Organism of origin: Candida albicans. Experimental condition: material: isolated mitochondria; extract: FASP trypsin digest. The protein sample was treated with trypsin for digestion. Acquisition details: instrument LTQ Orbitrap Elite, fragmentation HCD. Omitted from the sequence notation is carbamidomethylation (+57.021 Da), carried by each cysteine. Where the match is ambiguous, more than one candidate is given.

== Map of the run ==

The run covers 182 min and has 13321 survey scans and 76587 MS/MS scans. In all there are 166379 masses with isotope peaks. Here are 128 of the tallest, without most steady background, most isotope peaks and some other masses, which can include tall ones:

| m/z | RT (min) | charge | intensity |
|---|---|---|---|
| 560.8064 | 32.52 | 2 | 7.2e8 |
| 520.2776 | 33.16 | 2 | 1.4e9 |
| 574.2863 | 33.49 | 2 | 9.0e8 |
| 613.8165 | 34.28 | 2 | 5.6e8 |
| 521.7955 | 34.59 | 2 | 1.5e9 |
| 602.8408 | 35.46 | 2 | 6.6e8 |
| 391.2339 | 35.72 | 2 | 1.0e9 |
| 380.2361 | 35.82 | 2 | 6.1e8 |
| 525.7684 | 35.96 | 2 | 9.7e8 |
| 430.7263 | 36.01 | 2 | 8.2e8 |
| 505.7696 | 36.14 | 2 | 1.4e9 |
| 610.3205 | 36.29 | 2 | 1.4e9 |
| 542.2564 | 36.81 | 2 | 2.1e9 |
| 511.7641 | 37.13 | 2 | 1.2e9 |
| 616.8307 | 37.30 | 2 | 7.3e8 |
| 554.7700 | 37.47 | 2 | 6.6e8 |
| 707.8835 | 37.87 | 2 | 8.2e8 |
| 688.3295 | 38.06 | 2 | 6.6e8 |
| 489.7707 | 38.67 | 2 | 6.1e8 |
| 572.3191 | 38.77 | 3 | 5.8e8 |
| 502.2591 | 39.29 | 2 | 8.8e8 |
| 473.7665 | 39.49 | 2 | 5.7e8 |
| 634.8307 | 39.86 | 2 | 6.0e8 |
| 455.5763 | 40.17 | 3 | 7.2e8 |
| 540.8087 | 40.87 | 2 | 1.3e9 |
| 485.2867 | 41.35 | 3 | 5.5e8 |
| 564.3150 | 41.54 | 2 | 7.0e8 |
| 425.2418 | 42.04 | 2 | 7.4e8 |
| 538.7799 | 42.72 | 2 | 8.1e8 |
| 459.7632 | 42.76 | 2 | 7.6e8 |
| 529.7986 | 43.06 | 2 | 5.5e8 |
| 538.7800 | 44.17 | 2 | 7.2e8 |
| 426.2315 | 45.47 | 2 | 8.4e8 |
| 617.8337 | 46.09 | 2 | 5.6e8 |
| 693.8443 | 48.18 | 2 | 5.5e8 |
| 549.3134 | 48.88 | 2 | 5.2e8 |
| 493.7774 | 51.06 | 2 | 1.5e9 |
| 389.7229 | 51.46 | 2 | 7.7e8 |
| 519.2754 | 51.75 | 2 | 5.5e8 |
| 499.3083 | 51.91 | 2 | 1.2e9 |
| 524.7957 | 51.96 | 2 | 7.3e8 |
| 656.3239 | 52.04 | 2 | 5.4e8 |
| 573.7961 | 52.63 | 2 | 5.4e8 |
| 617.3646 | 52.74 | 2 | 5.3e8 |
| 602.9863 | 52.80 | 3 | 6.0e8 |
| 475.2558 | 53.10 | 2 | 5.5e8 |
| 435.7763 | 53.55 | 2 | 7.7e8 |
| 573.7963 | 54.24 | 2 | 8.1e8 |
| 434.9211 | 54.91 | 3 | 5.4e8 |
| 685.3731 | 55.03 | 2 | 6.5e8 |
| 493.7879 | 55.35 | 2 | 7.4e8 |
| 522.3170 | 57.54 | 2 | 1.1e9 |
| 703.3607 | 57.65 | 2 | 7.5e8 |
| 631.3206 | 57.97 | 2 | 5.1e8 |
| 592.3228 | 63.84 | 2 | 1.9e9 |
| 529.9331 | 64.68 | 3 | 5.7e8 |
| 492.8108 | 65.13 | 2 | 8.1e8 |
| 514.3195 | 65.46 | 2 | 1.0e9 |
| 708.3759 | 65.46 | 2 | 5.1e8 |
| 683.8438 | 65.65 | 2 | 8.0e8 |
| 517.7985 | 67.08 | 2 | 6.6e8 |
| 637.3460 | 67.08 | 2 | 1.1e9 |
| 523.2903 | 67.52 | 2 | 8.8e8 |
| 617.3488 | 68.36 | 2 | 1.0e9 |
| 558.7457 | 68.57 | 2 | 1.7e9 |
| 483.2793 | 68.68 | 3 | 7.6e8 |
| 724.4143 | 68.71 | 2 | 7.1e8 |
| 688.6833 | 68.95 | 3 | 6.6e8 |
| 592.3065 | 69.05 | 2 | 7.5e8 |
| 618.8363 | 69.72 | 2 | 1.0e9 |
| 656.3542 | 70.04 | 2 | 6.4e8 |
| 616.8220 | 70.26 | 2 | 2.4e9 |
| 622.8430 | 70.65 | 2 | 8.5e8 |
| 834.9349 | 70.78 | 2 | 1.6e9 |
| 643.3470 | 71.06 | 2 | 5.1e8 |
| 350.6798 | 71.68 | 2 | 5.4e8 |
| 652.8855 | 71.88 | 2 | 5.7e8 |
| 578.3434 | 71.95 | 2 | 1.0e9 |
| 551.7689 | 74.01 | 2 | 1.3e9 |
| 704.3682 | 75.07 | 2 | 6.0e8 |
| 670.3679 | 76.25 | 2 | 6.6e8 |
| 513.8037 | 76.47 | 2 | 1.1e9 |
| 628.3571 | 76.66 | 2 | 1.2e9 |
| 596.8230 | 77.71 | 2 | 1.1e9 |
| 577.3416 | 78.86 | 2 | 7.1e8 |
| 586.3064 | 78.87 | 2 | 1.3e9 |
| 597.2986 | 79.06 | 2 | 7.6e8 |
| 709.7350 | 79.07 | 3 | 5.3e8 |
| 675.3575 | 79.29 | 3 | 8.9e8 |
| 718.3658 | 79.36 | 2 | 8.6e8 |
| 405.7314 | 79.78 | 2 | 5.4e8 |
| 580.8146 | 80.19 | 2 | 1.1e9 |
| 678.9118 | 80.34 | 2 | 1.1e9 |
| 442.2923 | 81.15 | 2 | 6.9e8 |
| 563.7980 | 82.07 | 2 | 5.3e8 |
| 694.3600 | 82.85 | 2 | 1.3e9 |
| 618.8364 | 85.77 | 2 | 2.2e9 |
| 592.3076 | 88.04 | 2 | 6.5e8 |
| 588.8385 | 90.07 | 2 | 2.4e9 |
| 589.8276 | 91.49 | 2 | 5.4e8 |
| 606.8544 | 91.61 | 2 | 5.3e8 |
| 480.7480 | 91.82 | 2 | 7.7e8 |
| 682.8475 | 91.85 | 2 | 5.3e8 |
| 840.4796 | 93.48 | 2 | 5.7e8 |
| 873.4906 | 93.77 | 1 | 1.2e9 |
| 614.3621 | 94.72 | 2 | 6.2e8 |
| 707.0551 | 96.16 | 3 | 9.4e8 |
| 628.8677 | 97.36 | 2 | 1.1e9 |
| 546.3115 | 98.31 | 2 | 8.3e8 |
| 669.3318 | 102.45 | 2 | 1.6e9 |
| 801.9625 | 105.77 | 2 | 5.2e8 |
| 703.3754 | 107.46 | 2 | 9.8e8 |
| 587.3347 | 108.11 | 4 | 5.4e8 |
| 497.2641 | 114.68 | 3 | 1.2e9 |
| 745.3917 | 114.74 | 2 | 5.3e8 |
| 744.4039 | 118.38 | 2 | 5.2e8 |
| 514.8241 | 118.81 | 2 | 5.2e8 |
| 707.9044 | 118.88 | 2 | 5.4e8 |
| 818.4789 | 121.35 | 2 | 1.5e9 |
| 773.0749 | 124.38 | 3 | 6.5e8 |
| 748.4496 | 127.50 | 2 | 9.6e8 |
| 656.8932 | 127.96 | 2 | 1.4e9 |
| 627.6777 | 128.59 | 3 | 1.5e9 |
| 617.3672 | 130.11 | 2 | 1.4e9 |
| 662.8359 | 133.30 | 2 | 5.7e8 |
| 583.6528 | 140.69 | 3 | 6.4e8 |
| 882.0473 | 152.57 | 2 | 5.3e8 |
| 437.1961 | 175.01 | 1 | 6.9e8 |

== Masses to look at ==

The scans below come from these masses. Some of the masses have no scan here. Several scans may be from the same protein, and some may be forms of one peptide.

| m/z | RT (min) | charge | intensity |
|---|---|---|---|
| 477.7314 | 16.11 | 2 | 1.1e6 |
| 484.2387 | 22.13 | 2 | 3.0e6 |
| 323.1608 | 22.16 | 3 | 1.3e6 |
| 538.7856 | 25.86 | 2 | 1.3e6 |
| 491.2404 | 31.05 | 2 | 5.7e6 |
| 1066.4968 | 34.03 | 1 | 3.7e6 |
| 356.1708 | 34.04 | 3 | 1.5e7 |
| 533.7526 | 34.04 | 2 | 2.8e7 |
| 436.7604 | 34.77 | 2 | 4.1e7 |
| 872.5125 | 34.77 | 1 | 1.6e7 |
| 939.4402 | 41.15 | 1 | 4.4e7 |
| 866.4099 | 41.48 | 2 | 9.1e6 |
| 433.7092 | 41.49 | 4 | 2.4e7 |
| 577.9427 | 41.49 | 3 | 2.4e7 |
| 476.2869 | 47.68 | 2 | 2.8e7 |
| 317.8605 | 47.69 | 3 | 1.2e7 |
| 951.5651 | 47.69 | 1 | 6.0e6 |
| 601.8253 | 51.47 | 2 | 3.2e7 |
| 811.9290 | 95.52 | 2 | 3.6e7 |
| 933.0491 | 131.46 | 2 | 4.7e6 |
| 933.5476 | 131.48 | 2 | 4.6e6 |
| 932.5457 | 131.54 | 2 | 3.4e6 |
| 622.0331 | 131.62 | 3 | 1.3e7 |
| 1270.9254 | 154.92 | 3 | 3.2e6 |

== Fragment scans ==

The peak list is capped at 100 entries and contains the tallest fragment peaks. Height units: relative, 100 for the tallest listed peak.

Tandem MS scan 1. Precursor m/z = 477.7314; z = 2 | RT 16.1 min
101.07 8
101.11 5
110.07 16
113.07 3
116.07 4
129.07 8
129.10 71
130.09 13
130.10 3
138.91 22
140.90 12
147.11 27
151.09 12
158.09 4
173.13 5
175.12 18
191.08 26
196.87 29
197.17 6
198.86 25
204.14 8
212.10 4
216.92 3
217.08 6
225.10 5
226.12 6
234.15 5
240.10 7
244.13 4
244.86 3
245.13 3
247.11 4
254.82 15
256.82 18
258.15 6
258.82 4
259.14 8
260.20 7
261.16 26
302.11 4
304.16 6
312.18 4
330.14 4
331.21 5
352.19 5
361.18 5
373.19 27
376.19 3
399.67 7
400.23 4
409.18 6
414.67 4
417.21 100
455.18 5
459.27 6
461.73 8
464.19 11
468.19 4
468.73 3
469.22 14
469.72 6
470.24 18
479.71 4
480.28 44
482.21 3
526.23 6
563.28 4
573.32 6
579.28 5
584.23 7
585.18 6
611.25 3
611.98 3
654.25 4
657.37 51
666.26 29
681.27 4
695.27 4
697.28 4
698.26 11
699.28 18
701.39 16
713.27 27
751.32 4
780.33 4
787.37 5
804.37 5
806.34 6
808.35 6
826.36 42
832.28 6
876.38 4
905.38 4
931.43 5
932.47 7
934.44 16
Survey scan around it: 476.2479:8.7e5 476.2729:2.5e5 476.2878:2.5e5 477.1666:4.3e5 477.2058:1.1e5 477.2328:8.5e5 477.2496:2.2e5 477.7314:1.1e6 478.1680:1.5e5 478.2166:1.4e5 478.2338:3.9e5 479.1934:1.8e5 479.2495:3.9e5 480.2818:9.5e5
Matches:
1) KLEENDGK plus a sodium ion in place of a proton (+21.982 Da), site not determined | 90%
Interpreted peaks:
- y1+, 147.11
- y2+, 204.14
- y4+, 455.18
- y5+, 584.23
- y6+, 713.27
- y7+, 826.36
- b6+, 751.32
- b7+, 808.35
- y1-H2O+, 129.10
- y1-NH3+, 130.09
- y6-H2O+, 695.27
- a1+, 101.11
- precursor-H2O++, 468.73
- precursor-NH3++, 469.22

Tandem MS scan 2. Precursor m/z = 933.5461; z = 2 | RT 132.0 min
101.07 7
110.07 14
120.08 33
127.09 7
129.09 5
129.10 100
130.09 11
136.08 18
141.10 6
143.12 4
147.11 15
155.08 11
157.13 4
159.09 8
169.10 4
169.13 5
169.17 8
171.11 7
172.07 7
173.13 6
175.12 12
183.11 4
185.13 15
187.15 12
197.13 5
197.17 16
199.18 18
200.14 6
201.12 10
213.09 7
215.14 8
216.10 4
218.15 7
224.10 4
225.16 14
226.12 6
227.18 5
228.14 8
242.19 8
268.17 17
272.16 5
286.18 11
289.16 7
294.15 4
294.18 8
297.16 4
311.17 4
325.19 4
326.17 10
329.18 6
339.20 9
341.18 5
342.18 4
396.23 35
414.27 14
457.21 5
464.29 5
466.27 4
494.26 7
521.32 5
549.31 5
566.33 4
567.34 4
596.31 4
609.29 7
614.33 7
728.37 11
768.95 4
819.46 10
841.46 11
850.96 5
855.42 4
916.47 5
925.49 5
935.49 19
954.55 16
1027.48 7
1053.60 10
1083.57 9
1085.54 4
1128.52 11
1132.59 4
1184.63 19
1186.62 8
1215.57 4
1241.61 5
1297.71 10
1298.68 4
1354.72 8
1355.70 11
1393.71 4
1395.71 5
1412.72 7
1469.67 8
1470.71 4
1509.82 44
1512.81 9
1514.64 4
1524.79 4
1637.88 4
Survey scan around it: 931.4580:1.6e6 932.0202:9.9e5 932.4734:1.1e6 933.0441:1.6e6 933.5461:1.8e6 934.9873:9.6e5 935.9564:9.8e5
Matches:
1) IIKPDLMVLLNPVENR isolated at M+2 | 99%
Interpreted peaks:
- y1+, 175.12
- y2+, 289.16
- y5+, 614.33
- y6+, 728.37
- y7+, 841.46
- y8+, 954.55
- y9+, 1053.60
- y10+, 1184.63
- y11+, 1297.71
- y13+, 1509.82
- y14+, 1637.88
- y14++, 819.46
- b2+, 227.18
- y5-H2O+, 596.31
- y12-NH3+, 1395.71
- a2+, 199.18
- int NPV, 311.17
- int LNP, 325.19
- int PDL, 326.17
- int KPD, 341.18
- int PDLM, 457.21

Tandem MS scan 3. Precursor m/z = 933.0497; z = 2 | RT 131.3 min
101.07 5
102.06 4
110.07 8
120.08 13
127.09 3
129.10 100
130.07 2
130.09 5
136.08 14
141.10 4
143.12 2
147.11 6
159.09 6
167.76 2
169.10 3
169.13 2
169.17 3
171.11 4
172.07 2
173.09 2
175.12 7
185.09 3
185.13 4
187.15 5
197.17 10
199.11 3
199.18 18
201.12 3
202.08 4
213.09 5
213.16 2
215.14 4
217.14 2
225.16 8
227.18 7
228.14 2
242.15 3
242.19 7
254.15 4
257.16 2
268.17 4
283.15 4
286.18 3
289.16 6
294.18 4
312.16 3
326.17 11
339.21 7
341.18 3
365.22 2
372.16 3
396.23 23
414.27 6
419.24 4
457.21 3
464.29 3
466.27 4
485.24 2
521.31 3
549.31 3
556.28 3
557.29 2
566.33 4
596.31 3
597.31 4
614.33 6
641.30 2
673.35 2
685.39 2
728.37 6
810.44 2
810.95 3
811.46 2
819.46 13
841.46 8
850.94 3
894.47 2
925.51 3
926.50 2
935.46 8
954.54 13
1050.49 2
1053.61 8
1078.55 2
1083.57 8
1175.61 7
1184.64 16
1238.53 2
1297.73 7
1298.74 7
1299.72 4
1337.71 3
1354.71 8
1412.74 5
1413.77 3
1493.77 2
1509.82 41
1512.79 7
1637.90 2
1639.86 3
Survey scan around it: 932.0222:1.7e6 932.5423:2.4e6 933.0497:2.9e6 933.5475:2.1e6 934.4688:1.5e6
Matches:
1) IIKPDLMVLLNPVENR isolated at M+1 | 99%
Interpreted peaks:
- y1+, 175.12
- y2+, 289.16
- y5+, 614.33
- y6+, 728.37
- y7+, 841.46
- y8+, 954.54
- y9+, 1053.61
- y10+, 1184.64
- y11+, 1297.73
- y12+, 1412.74
- y13+, 1509.82
- y14+, 1637.90
- y14++, 819.46
- b2+, 227.18
- b7+, 811.46
- y5-H2O+, 596.31
- y5-NH3+, 597.31
- y14-H2O++, 810.44
- y14-NH3++, 810.95
- a2+, 199.18
- int PDL, 326.17
- int KPD, 341.18
- int PDLMV, 556.28
- E immonium, 102.06

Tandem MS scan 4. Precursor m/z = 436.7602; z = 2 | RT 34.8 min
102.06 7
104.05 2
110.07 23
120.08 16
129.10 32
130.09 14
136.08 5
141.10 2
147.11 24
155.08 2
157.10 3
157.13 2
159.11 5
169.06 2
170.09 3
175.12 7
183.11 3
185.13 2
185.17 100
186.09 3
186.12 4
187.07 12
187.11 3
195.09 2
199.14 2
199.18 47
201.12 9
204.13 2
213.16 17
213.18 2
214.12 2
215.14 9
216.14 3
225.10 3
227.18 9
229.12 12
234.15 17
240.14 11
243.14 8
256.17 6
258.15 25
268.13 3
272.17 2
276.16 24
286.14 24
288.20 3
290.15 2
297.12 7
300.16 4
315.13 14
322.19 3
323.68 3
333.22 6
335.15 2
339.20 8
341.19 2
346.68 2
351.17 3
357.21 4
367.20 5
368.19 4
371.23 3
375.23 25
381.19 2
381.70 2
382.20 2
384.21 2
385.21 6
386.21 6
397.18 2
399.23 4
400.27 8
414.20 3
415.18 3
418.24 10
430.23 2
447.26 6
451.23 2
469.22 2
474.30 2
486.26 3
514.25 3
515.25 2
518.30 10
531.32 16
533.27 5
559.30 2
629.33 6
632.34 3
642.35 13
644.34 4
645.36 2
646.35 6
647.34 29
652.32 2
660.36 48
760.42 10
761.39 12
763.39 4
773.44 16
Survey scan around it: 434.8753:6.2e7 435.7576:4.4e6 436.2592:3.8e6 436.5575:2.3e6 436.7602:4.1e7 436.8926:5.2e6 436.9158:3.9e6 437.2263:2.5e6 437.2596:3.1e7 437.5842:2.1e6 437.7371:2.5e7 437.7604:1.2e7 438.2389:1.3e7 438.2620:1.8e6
Matches:
1) VIEGVVEK | 99%
Interpreted peaks:
- y1+, 147.11
- y2+, 276.16
- y3+, 375.23
- y4+, 474.30
- y5+, 531.32
- y6+, 660.36
- y7+, 773.44
- b2+, 213.16
- b4+, 399.23
- y1-H2O+, 129.10
- y1-NH3+, 130.09
- y2-H2O+, 258.15
- y3-H2O+, 357.21
- y6-H2O+, 642.35
- a2+, 185.17
- int GVV, 256.17
- int EGV-H2O, 268.13
- int EGV, 286.14
- int IEG, 300.16
- int EGVV, 385.21
- E immonium, 102.06

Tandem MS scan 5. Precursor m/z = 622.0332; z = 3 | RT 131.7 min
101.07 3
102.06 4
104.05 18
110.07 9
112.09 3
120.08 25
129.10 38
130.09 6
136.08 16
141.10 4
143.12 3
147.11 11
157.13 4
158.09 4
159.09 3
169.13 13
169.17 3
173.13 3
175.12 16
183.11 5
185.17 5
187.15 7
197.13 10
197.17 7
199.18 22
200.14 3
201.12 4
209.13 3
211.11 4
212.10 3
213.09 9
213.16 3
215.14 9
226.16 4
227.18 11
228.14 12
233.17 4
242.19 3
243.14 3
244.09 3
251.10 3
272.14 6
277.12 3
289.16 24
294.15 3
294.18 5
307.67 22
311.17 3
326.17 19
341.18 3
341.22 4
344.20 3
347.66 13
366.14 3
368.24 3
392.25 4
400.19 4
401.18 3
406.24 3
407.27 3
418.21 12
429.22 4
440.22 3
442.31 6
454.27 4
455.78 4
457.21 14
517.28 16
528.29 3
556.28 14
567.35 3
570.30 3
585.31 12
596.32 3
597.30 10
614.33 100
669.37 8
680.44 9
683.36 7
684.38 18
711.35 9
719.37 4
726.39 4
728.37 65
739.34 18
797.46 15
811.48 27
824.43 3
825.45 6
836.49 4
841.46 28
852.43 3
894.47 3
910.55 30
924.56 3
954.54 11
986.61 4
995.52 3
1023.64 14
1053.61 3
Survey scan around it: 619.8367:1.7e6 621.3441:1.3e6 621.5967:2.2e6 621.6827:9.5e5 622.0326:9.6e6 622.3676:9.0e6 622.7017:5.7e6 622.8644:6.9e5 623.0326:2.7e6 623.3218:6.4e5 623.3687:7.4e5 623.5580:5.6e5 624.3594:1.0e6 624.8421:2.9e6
Matches:
1) IIKPDLMVLLNPVENR | 99%
Interpreted peaks:
- y1+, 175.12
- y2+, 289.16
- y3+, 418.21
- y4+, 517.28
- y5+, 614.33
- y5++, 307.67
- y6+, 728.37
- y7+, 841.46
- y8+, 954.54
- y9+, 1053.61
- b2+, 227.18
- b5+, 567.35
- b6+, 680.44
- b7+, 811.48
- b7++, 406.24
- b8+, 910.55
- b8++, 455.78
- b9+, 1023.64
- y1-NH3+, 158.09
- y2-NH3+, 272.14
- y3-H2O+, 400.19
- y3-NH3+, 401.18
- y5-H2O+, 596.32
- y5-NH3+, 597.30
- y6-NH3+, 711.35
- y7-NH3+, 824.43
- b3-H2O++, 169.13
- a2+, 199.18
- int VL-CO, 185.17
- int PV, 197.13
- int LN-CO, 200.14
- int NP, 212.10
- int PD, 213.09
- int VL, 213.16
- int KP, 226.16
- int LN, 228.14
- int IK, 242.19
- int EN, 244.09
- int NPV, 311.17
- int PDL, 326.17
- int KPD, 341.18
- int LLN, 341.22
- int LMV, 344.20
- int NPVE, 440.22
- int IKPD, 454.27
- int PDLM, 457.21
- int PDLMV, 556.28
- int PDLMVL, 669.37
- E immonium, 102.06
- M immonium, 104.05
- R-NH3 immonium, 112.09

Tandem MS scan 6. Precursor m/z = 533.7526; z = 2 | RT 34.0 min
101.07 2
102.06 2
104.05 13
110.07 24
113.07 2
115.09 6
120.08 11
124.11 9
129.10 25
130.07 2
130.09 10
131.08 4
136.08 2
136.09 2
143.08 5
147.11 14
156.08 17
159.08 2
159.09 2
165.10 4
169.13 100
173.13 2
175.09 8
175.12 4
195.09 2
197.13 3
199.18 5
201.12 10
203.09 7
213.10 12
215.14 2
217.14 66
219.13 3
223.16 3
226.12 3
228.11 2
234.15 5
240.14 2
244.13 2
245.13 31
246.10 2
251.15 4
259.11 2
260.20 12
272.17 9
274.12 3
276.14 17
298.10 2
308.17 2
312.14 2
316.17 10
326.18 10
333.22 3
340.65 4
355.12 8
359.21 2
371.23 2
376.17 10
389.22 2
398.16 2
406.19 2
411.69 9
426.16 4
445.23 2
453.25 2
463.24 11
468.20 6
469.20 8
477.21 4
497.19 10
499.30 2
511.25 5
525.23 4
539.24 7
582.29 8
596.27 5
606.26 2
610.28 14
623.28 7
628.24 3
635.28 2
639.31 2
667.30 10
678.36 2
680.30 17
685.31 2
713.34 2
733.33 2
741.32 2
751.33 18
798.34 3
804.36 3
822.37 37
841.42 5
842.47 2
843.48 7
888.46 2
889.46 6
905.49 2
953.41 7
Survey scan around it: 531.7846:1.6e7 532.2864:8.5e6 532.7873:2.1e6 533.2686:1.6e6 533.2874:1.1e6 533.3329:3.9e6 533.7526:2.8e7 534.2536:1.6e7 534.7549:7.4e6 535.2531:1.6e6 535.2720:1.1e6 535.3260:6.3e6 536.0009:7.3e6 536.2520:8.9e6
Matches:
1) LMAAGCHLGH | 99%
Interpreted peaks:
- y1+, 156.08
- y2+, 213.10
- y3+, 326.18
- y4+, 463.24
- y5+, 623.28
- y5++, 312.14
- y6+, 680.30
- y6++, 340.65
- y7+, 751.33
- y7++, 376.17
- y8+, 822.37
- y8++, 411.69
- y9+, 953.41
- y9++, 477.21
- b2+, 245.13
- b3+, 316.17
- b7+, 741.32
- y2-H2O+, 195.09
- y3-H2O+, 308.17
- y4-H2O+, 445.23
- a2+, 217.14
- int MAA, 274.12
- int GCH, 355.12
- int AGCH, 426.16
- int GCHL, 468.20
- M immonium, 104.05
- H immonium, 110.07

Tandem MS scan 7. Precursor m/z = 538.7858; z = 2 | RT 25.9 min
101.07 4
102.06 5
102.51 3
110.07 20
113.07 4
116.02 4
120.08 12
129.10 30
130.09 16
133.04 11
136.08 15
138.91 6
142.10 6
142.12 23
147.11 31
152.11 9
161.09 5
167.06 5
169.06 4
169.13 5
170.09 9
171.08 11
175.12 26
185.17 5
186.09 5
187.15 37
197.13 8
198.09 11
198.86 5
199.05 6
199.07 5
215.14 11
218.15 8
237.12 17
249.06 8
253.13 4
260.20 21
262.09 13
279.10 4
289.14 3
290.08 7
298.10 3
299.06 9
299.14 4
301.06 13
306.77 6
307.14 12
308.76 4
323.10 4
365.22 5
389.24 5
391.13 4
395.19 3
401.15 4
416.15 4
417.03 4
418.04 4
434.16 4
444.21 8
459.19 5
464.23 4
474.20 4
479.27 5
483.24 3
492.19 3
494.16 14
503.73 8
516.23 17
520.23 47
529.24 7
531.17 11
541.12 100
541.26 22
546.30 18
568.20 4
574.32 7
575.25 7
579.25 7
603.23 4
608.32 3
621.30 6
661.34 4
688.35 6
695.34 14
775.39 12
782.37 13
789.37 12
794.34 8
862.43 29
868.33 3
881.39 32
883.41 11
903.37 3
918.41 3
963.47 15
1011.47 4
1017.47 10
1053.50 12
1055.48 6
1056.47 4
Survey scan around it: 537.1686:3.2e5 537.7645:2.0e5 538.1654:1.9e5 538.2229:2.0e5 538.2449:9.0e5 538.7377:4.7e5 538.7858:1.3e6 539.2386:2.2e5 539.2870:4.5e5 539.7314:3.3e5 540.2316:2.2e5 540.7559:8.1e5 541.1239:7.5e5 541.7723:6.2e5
Matches:
1) LTSSNNAELK | 99%
Interpreted peaks:
- y1+, 147.11
- y2+, 260.20
- y3+, 389.24
- y5+, 574.32
- y7+, 775.39
- y8+, 862.43
- y9+, 963.47
- b2+, 215.14
- y1-H2O+, 129.10
- y1-NH3+, 130.09
- b2-H2O+, 197.13
- a2+, 187.15
- E immonium, 102.06

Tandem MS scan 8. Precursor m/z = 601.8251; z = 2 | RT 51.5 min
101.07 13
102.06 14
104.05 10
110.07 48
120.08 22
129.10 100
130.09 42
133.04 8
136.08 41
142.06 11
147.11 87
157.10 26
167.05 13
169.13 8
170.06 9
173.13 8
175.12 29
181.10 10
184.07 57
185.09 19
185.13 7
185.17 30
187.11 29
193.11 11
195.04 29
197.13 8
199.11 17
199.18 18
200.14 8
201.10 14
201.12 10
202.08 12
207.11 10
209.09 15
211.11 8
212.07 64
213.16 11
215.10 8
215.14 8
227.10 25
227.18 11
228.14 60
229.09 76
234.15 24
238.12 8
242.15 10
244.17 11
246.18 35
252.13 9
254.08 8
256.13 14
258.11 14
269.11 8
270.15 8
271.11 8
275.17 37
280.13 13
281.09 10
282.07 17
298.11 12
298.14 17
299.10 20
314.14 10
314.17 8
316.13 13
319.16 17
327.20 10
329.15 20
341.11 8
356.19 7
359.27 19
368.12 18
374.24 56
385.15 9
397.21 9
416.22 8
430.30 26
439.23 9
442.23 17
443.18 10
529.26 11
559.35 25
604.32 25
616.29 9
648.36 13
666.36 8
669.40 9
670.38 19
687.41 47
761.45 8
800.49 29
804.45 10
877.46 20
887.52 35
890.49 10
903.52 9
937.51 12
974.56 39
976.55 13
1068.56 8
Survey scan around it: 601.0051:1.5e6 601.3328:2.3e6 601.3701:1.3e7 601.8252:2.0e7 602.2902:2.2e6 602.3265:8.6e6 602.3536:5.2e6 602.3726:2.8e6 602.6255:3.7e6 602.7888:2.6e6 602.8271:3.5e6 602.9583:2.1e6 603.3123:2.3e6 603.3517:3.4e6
Matches:
1) NNSSIQEALVK | 99%
Interpreted peaks:
- y1+, 147.11
- y2+, 246.18
- y3+, 359.27
- y4+, 430.30
- y5+, 559.35
- y6+, 687.41
- y7+, 800.49
- y8+, 887.52
- y9+, 974.56
- b2+, 229.09
- b3+, 316.13
- y1-H2O+, 129.10
- y1-NH3+, 130.09
- y6-H2O+, 669.40
- y6-NH3+, 670.38
- b2-NH3+, 212.07
- b3-H2O+, 298.11
- b3-NH3+, 299.10
- b4-H2O+, 385.15
- a2+, 201.10
- int EAL, 314.17
- int QEA, 329.15
- int SSIQ, 416.22
- int IQEA, 442.23
- Q immonium, 101.07
- E immonium, 102.06

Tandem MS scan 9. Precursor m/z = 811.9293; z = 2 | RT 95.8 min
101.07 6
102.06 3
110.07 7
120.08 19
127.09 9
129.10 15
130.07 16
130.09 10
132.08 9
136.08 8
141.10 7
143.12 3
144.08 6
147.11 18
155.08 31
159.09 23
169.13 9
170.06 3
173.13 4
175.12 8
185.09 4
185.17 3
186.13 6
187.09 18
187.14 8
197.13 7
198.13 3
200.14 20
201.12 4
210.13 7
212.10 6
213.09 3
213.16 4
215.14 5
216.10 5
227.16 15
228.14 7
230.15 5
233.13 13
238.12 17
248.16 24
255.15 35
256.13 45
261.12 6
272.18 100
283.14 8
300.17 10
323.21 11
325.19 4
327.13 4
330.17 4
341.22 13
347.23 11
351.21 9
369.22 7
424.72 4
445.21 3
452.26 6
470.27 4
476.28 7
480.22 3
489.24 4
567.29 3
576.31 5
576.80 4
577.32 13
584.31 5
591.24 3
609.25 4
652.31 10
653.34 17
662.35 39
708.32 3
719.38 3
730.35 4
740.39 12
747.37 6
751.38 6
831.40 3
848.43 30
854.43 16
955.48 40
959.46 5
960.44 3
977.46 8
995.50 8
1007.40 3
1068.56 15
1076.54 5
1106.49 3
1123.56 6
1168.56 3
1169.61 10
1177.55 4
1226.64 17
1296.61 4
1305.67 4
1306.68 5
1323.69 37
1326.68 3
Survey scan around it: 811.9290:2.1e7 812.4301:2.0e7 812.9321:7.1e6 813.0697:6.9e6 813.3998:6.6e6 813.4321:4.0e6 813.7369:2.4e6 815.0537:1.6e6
Matches:
1) WIPGTITNYTEVTK | 99%
Interpreted peaks:
- y1+, 147.11
- y2+, 248.16
- y3+, 347.23
- y4+, 476.28
- y5+, 577.32
- y6+, 740.39
- y7+, 854.43
- y8+, 955.48
- y9+, 1068.56
- y10+, 1169.61
- y11+, 1226.64
- y12+, 1323.69
- y12++, 662.35
- b2+, 300.17
- y1-H2O+, 129.10
- y1-NH3+, 130.09
- y2-H2O+, 230.15
- y10-H2O++, 576.31
- y12-H2O+, 1305.67
- y12-H2O++, 653.34
- a2+, 272.18
- int PG-CO, 127.09
- int PG, 155.08
- int VT-CO, 173.13
- int TI-CO, 187.14
- int TI-H2O, 197.13
- int VT, 201.12
- int TI, 215.14
- int TN, 216.10
- int PGT-H2O, 238.12
- int PGT, 256.13
- int TEV, 330.17
- int IPGT, 369.22
- int PGTITN, 584.31
- E immonium, 102.06
- Y immonium, 136.08
- W immonium, 159.09
- y12-H2O+ isotope, 1306.68

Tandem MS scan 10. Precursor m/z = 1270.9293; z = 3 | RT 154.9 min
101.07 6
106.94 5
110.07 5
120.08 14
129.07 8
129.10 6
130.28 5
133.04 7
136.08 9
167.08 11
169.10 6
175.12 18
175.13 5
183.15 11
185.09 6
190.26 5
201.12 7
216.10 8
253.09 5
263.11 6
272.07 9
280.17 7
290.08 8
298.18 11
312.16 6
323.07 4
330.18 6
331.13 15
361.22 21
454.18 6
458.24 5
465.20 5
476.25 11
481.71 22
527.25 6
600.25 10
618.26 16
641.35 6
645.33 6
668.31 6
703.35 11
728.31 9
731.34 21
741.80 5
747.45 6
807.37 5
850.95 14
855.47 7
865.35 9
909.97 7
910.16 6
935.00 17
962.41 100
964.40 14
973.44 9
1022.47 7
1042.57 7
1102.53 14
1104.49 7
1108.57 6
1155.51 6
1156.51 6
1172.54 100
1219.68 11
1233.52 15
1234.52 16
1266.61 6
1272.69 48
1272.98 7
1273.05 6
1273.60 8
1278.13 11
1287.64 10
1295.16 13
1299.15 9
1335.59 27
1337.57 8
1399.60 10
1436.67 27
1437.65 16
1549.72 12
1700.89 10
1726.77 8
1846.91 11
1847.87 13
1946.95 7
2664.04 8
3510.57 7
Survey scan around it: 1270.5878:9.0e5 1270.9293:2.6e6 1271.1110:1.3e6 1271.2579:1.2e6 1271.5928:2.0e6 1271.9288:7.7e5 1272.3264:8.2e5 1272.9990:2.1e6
Matches:
1) ECISAGIPTIGLCDTDMEPSLLTYPIPCNDDSVR isolated at M+1 | 90%
Interpreted peaks:
- y1+, 175.12
- y3+, 361.22
- y4+, 476.25
- y7+, 865.35
- y8+, 962.41
- y8++, 481.71
- y10+, 1172.54
- y11+, 1335.59
- y11++, 668.31
- y12+, 1436.67
- y13+, 1549.72
- y16+, 1846.91
- b2+, 290.08
- b6+, 618.26
- b7+, 731.34
- y4-H2O+, 458.24
- y10-NH3+, 1155.51
- b2-H2O+, 272.07
- b6-H2O+, 600.25
- int AG-CO, 101.07
- int AG, 129.07
- int PS-H2O, 167.08
- int PS, 185.09
- int IS, 201.12
- int SAG, 216.10
- int PSL-H2O, 280.17
- int PSL, 298.18
- C(cam) immonium, 133.04
- Y immonium, 136.08
- y10-NH3+ isotope, 1156.51

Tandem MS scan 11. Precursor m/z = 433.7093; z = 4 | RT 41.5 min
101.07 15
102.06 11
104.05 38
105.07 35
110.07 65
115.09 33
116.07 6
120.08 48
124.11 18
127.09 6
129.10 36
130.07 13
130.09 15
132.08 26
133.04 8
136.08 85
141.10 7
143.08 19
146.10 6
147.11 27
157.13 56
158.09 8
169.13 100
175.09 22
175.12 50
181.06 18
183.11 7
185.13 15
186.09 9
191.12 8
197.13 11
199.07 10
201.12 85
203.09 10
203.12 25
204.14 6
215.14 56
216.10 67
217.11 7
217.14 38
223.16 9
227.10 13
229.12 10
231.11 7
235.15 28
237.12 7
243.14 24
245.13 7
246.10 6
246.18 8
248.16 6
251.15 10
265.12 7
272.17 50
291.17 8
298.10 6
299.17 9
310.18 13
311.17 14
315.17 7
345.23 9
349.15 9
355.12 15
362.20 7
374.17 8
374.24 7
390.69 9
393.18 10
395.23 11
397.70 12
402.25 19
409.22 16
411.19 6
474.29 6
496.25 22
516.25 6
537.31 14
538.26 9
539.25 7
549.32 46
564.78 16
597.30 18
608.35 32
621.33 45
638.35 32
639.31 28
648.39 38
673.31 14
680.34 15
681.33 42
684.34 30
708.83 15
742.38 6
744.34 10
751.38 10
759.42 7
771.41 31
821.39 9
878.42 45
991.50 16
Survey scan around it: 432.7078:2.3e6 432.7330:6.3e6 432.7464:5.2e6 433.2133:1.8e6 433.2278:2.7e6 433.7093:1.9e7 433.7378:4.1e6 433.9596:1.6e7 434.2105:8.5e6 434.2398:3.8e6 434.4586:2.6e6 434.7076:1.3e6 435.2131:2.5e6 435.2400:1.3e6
Compared with scan 6, this peptide measures about 665.32 Da heavier. The peaks in common include that scan's b2+. Moved by the same mass, divided by the ion's charge: that scan's y1+ to 821.39 (y7+ here), y2+ to 878.42 (y8+ here), y3+ to 991.50 (y9+ here), y6++ to 673.31 (y12++ here), y7++ to 708.83 (y13++ here).
Matches:
1) LMAAGCHLGHSTSSFR | 99%
Interpreted peaks:
- y1+, 175.12
- y3+, 409.22
- y4+, 496.25
- y5+, 597.30
- y6+, 684.34
- y7+, 821.39
- y8+, 878.42
- y9+, 991.50
- y10++, 564.78
- y12++, 673.31
- y13++, 708.83
- y14++, 744.34
- b2+, 245.13
- y1-NH3+, 158.09
- a2+, 217.14
- int GCH, 355.12
- M immonium, 104.05
- H immonium, 110.07
- F immonium, 120.08
- C(cam) immonium, 133.04

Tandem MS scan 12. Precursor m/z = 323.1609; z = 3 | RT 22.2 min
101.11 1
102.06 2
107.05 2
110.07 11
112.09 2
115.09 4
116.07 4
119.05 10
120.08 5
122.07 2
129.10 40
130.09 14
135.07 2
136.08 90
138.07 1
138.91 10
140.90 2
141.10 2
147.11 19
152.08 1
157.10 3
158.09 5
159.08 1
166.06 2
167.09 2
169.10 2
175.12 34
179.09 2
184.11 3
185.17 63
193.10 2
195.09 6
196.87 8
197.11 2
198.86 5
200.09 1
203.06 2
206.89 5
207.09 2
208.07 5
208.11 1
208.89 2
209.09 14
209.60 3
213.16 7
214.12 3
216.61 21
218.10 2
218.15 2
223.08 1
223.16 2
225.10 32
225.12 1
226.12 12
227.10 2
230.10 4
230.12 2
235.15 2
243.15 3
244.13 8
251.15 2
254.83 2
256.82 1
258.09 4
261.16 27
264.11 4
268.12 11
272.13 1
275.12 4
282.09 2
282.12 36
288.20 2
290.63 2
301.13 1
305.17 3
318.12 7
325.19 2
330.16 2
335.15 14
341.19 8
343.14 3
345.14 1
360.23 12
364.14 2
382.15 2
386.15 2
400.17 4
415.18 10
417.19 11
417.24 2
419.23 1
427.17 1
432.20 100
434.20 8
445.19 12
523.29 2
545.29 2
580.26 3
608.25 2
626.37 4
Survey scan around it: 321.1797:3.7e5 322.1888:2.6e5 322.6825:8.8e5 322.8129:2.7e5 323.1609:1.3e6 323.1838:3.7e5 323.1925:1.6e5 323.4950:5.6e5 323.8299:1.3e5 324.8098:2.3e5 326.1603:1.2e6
Matches:
1) SHGYYVNK | 99%
Interpreted peaks:
- y1+, 147.11
- y2+, 261.16
- y3+, 360.23
- y4+, 523.29
- b2+, 225.10
- b3+, 282.12
- b4+, 445.19
- b5+, 608.25
- y1-H2O+, 129.10
- y1-NH3+, 130.09
- y2-H2O+, 243.15
- y2-NH3+, 244.13
- y7-NH3++, 432.20
- b2-H2O+, 207.09
- b3-H2O+, 264.11
- b4-H2O+, 427.17
- a2+, 197.11
- a4+, 417.19
- a5+, 580.26
- int HG-CO, 167.09
- int HG, 195.09
- int VN, 214.12
- K immonium, 101.11
- H immonium, 110.07
- Y immonium, 136.08

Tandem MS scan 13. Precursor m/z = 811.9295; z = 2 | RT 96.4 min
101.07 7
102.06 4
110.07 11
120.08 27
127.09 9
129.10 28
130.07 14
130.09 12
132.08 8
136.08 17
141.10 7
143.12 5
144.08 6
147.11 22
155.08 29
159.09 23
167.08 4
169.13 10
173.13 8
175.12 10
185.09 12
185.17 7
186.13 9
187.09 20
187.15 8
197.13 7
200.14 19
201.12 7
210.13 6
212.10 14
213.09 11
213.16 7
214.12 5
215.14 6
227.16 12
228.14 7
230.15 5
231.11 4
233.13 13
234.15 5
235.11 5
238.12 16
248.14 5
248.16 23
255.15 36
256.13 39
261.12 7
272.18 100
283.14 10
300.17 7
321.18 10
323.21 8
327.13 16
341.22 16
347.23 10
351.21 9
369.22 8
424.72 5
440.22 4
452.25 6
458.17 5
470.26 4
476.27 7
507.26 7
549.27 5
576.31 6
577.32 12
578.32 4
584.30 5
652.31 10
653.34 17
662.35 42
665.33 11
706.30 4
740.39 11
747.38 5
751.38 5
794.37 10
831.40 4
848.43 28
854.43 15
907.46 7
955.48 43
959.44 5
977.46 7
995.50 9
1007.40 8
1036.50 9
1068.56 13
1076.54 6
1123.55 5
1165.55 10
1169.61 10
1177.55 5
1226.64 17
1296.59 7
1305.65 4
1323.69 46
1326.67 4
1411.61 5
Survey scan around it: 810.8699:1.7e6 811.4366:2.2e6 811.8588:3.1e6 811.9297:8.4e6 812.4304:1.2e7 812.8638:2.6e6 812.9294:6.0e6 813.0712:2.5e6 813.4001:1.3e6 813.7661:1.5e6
The same precursor as scan 9. The peaks in common include that scan's y6+, y7+, y8+, y9+, y10+, y11+, y12+ and y12++.
Matches:
1) WIPGTITNYTEVTK | 99%
Interpreted peaks:
- y1+, 147.11
- y2+, 248.16
- y3+, 347.23
- y4+, 476.27
- y5+, 577.32
- y6+, 740.39
- y7+, 854.43
- y8+, 955.48
- y9+, 1068.56
- y10+, 1169.61
- y11+, 1226.64
- y12+, 1323.69
- y12++, 662.35
- b2+, 300.17
- y1-H2O+, 129.10
- y1-NH3+, 130.09
- y2-H2O+, 230.15
- y10-H2O++, 576.31
- y12-H2O++, 653.34
- a2+, 272.18
- int PGT-H2O, 238.12
- int PGT, 256.13
- int IPGT, 369.22
- int PGTIT, 470.26
- int PGTITN, 584.30
- E immonium, 102.06
- Y immonium, 136.08
- W immonium, 159.09

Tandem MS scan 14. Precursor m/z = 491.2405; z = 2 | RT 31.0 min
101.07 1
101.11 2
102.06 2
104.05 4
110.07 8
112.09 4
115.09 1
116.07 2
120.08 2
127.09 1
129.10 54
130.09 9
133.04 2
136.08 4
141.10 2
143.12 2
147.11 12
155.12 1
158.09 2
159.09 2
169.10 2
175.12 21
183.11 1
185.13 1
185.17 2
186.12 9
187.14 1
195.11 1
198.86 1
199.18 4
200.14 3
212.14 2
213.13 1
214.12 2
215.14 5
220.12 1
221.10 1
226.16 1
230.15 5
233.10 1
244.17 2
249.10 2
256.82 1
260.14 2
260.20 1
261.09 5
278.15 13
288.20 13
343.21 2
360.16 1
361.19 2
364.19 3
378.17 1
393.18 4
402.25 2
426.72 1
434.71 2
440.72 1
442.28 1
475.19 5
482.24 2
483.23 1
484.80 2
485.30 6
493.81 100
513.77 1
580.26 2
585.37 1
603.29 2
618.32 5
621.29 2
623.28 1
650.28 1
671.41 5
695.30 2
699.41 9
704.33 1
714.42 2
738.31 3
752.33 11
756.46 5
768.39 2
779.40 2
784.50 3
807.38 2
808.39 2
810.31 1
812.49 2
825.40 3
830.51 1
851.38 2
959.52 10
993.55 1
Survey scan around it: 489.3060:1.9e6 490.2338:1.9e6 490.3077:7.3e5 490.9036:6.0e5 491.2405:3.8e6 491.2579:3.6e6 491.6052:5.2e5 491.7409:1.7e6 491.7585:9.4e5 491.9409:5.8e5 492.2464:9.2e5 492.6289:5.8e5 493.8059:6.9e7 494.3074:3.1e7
Matches:
1) TKMEVDMK | 90%
Interpreted peaks:
- y1+, 147.11
- y2+, 278.15
- y3+, 393.18
- y5+, 621.29
- y6+, 752.33
- y7++, 440.72
- b2+, 230.15
- b3+, 361.19
- b6+, 704.33
- y1-H2O+, 129.10
- y1-NH3+, 130.09
- y2-H2O+, 260.14
- y5-H2O+, 603.29
- b2-H2O+, 212.14
- b2-NH3+, 213.13
- precursor-H2O++, 482.24
- K immonium, 101.11
- E immonium, 102.06
- M immonium, 104.05

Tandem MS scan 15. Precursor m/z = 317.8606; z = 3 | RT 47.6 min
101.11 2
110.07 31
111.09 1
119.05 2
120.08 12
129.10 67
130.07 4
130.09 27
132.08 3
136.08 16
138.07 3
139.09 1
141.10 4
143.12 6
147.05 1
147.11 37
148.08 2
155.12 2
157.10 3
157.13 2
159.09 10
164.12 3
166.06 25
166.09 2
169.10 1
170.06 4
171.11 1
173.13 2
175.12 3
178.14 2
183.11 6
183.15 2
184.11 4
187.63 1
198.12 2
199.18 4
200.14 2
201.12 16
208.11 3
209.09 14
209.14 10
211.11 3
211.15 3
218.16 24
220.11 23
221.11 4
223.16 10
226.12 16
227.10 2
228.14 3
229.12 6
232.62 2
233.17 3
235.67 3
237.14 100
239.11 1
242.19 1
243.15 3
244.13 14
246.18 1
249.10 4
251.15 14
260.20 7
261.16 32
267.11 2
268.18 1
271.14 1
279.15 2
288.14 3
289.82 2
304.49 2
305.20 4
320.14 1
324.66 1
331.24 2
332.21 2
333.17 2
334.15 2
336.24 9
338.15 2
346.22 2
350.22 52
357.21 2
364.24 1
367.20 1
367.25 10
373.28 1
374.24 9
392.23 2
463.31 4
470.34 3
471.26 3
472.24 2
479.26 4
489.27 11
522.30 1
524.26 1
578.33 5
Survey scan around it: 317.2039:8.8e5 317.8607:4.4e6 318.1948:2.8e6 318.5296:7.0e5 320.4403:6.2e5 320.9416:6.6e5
Matches:
1) VHIIDLNK | 99%
Interpreted peaks:
- y1+, 147.11
- y2+, 261.16
- y3+, 374.24
- y3++, 187.63
- y4+, 489.27
- b2+, 237.14
- b3+, 350.22
- b4+, 463.31
- b5+, 578.33
- y1-H2O+, 129.10
- y1-NH3+, 130.09
- y2-H2O+, 243.15
- y2-NH3+, 244.13
- y3-NH3+, 357.21
- y4-H2O+, 471.26
- y4-NH3+, 472.24
- b3-H2O+, 332.21
- a2+, 209.14
- int LN-CO, 200.14
- int ID-CO, 201.12
- int HI-CO, 223.16
- int LN, 228.14
- int ID, 229.12
- int HI, 251.15
- int HII, 364.24
- int HIID, 479.26
- K immonium, 101.11
- H immonium, 110.07

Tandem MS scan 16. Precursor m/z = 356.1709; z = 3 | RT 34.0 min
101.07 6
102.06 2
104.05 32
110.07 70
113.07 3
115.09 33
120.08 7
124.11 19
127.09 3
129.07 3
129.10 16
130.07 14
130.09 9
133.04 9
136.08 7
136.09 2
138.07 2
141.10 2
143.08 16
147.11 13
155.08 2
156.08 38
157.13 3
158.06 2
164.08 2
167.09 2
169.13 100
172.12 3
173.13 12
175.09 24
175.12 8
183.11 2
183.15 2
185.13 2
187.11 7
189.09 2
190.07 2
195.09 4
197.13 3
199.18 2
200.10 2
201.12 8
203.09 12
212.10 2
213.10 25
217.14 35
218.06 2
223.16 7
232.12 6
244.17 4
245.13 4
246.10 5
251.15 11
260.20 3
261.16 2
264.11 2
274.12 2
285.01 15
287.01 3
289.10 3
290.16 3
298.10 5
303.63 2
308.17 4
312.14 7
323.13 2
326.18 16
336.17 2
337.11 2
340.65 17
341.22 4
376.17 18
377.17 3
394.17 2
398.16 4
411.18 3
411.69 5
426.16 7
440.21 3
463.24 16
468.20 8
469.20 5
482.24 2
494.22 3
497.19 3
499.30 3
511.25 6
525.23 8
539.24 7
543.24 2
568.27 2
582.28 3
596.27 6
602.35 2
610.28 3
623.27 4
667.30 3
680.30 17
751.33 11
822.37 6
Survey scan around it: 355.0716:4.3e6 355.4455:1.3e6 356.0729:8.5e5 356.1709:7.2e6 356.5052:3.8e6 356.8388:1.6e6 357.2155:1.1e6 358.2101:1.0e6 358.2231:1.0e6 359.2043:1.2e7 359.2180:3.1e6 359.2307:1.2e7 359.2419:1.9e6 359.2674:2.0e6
The same neutral mass as scan 6, at another charge and at about the same time. The peaks in common include scan 6's y5+, y5++, y6+, y6++, y7+, y7++, y8+ and y8++.
Matches:
1) LMAAGCHLGH | 99%
Interpreted peaks:
- y1+, 156.08
- y2+, 213.10
- y3+, 326.18
- y4+, 463.24
- y4++, 232.12
- y5+, 623.27
- y5++, 312.14
- y6+, 680.30
- y6++, 340.65
- y7+, 751.33
- y7++, 376.17
- y8+, 822.37
- y8++, 411.69
- b2+, 245.13
- y1-H2O+, 138.07
- y2-H2O+, 195.09
- y3-H2O+, 308.17
- a2+, 217.14
- int AAG, 200.10
- int MAA, 274.12
- int AGC, 289.10
- int CHL, 411.18
- int AGCH, 426.16
- int GCHL, 468.20
- M immonium, 104.05
- H immonium, 110.07
- C(cam) immonium, 133.04

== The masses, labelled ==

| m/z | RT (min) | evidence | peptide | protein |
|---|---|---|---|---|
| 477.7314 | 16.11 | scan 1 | KLEENDGK with a sodium ion in place of a proton (+21.982 Da); the site is not settled | Mitochondrial 37S ribosomal protein MRP4 (A0A1D8PQ89) |
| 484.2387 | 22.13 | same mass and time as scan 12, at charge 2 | SHGYYVNK | Mitochondrial 37S ribosomal protein MRP4 (A0A1D8PQ89) |
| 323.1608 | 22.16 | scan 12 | SHGYYVNK | Mitochondrial 37S ribosomal protein MRP4 (A0A1D8PQ89) |
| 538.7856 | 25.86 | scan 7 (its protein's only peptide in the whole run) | LTSSNNAELK | Uncharacterized protein (Q59T47) (rests on one peptide) |
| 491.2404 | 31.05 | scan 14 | TKMEVDMK | Mitochondrial 37S ribosomal protein MRP4 (A0A1D8PQ89) |
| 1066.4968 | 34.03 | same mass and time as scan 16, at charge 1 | LMAAGCHLGH | Mitochondrial 37S ribosomal protein MRP4 (A0A1D8PQ89) |
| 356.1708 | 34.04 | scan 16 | LMAAGCHLGH | Mitochondrial 37S ribosomal protein MRP4 (A0A1D8PQ89) |
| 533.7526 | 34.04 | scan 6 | LMAAGCHLGH | Mitochondrial 37S ribosomal protein MRP4 (A0A1D8PQ89) |
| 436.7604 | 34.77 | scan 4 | VIEGVVEK | Mitochondrial 37S ribosomal protein MRP4 (A0A1D8PQ89) |
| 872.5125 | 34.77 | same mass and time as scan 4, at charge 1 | VIEGVVEK | Mitochondrial 37S ribosomal protein MRP4 (A0A1D8PQ89) |
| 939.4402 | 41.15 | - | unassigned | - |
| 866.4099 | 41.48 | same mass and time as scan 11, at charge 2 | LMAAGCHLGHSTSSFR | Mitochondrial 37S ribosomal protein MRP4 (A0A1D8PQ89) |
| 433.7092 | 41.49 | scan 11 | LMAAGCHLGHSTSSFR | Mitochondrial 37S ribosomal protein MRP4 (A0A1D8PQ89) |
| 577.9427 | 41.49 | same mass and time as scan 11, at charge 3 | LMAAGCHLGHSTSSFR | Mitochondrial 37S ribosomal protein MRP4 (A0A1D8PQ89) |
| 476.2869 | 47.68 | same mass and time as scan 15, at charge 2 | VHIIDLNK | Mitochondrial 37S ribosomal protein MRP4 (A0A1D8PQ89) |
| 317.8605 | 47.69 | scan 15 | VHIIDLNK | Mitochondrial 37S ribosomal protein MRP4 (A0A1D8PQ89) |
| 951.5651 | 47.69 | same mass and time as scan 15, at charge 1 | VHIIDLNK | Mitochondrial 37S ribosomal protein MRP4 (A0A1D8PQ89) |
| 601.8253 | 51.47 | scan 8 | NNSSIQEALVK | Mitochondrial 37S ribosomal protein MRP4 (A0A1D8PQ89) |
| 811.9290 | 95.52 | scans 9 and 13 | WIPGTITNYTEVTK | Mitochondrial 37S ribosomal protein MRP4 (A0A1D8PQ89) |
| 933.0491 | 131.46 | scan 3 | IIKPDLMVLLNPVENR isolated at M+1 | Mitochondrial 37S ribosomal protein MRP4 (A0A1D8PQ89) |
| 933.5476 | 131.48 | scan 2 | IIKPDLMVLLNPVENR isolated at M+2 | Mitochondrial 37S ribosomal protein MRP4 (A0A1D8PQ89) |
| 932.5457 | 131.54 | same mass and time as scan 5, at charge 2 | IIKPDLMVLLNPVENR | Mitochondrial 37S ribosomal protein MRP4 (A0A1D8PQ89) |
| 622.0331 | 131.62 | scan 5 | IIKPDLMVLLNPVENR | Mitochondrial 37S ribosomal protein MRP4 (A0A1D8PQ89) |
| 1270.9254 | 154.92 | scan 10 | ECISAGIPTIGLCDTDMEPSLLTYPIPCNDDSVR isolated at M+1 | Mitochondrial 37S ribosomal protein MRP4 (A0A1D8PQ89) |

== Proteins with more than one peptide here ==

- Scans 1, 2, 3, 4, 5, 6, 8, 9, 10, 11, 12, 13, 14, 15 and 16: 11 peptides of Mitochondrial 37S ribosomal protein MRP4 (CAALFM_C603730CA, A0A1D8PQ89). These scans cover residues 241-256, 270-277, 288-295, 307-317, 322-329, 331-344, 351-358, 370-385, 390-423 and 449-456 of its 460 residues.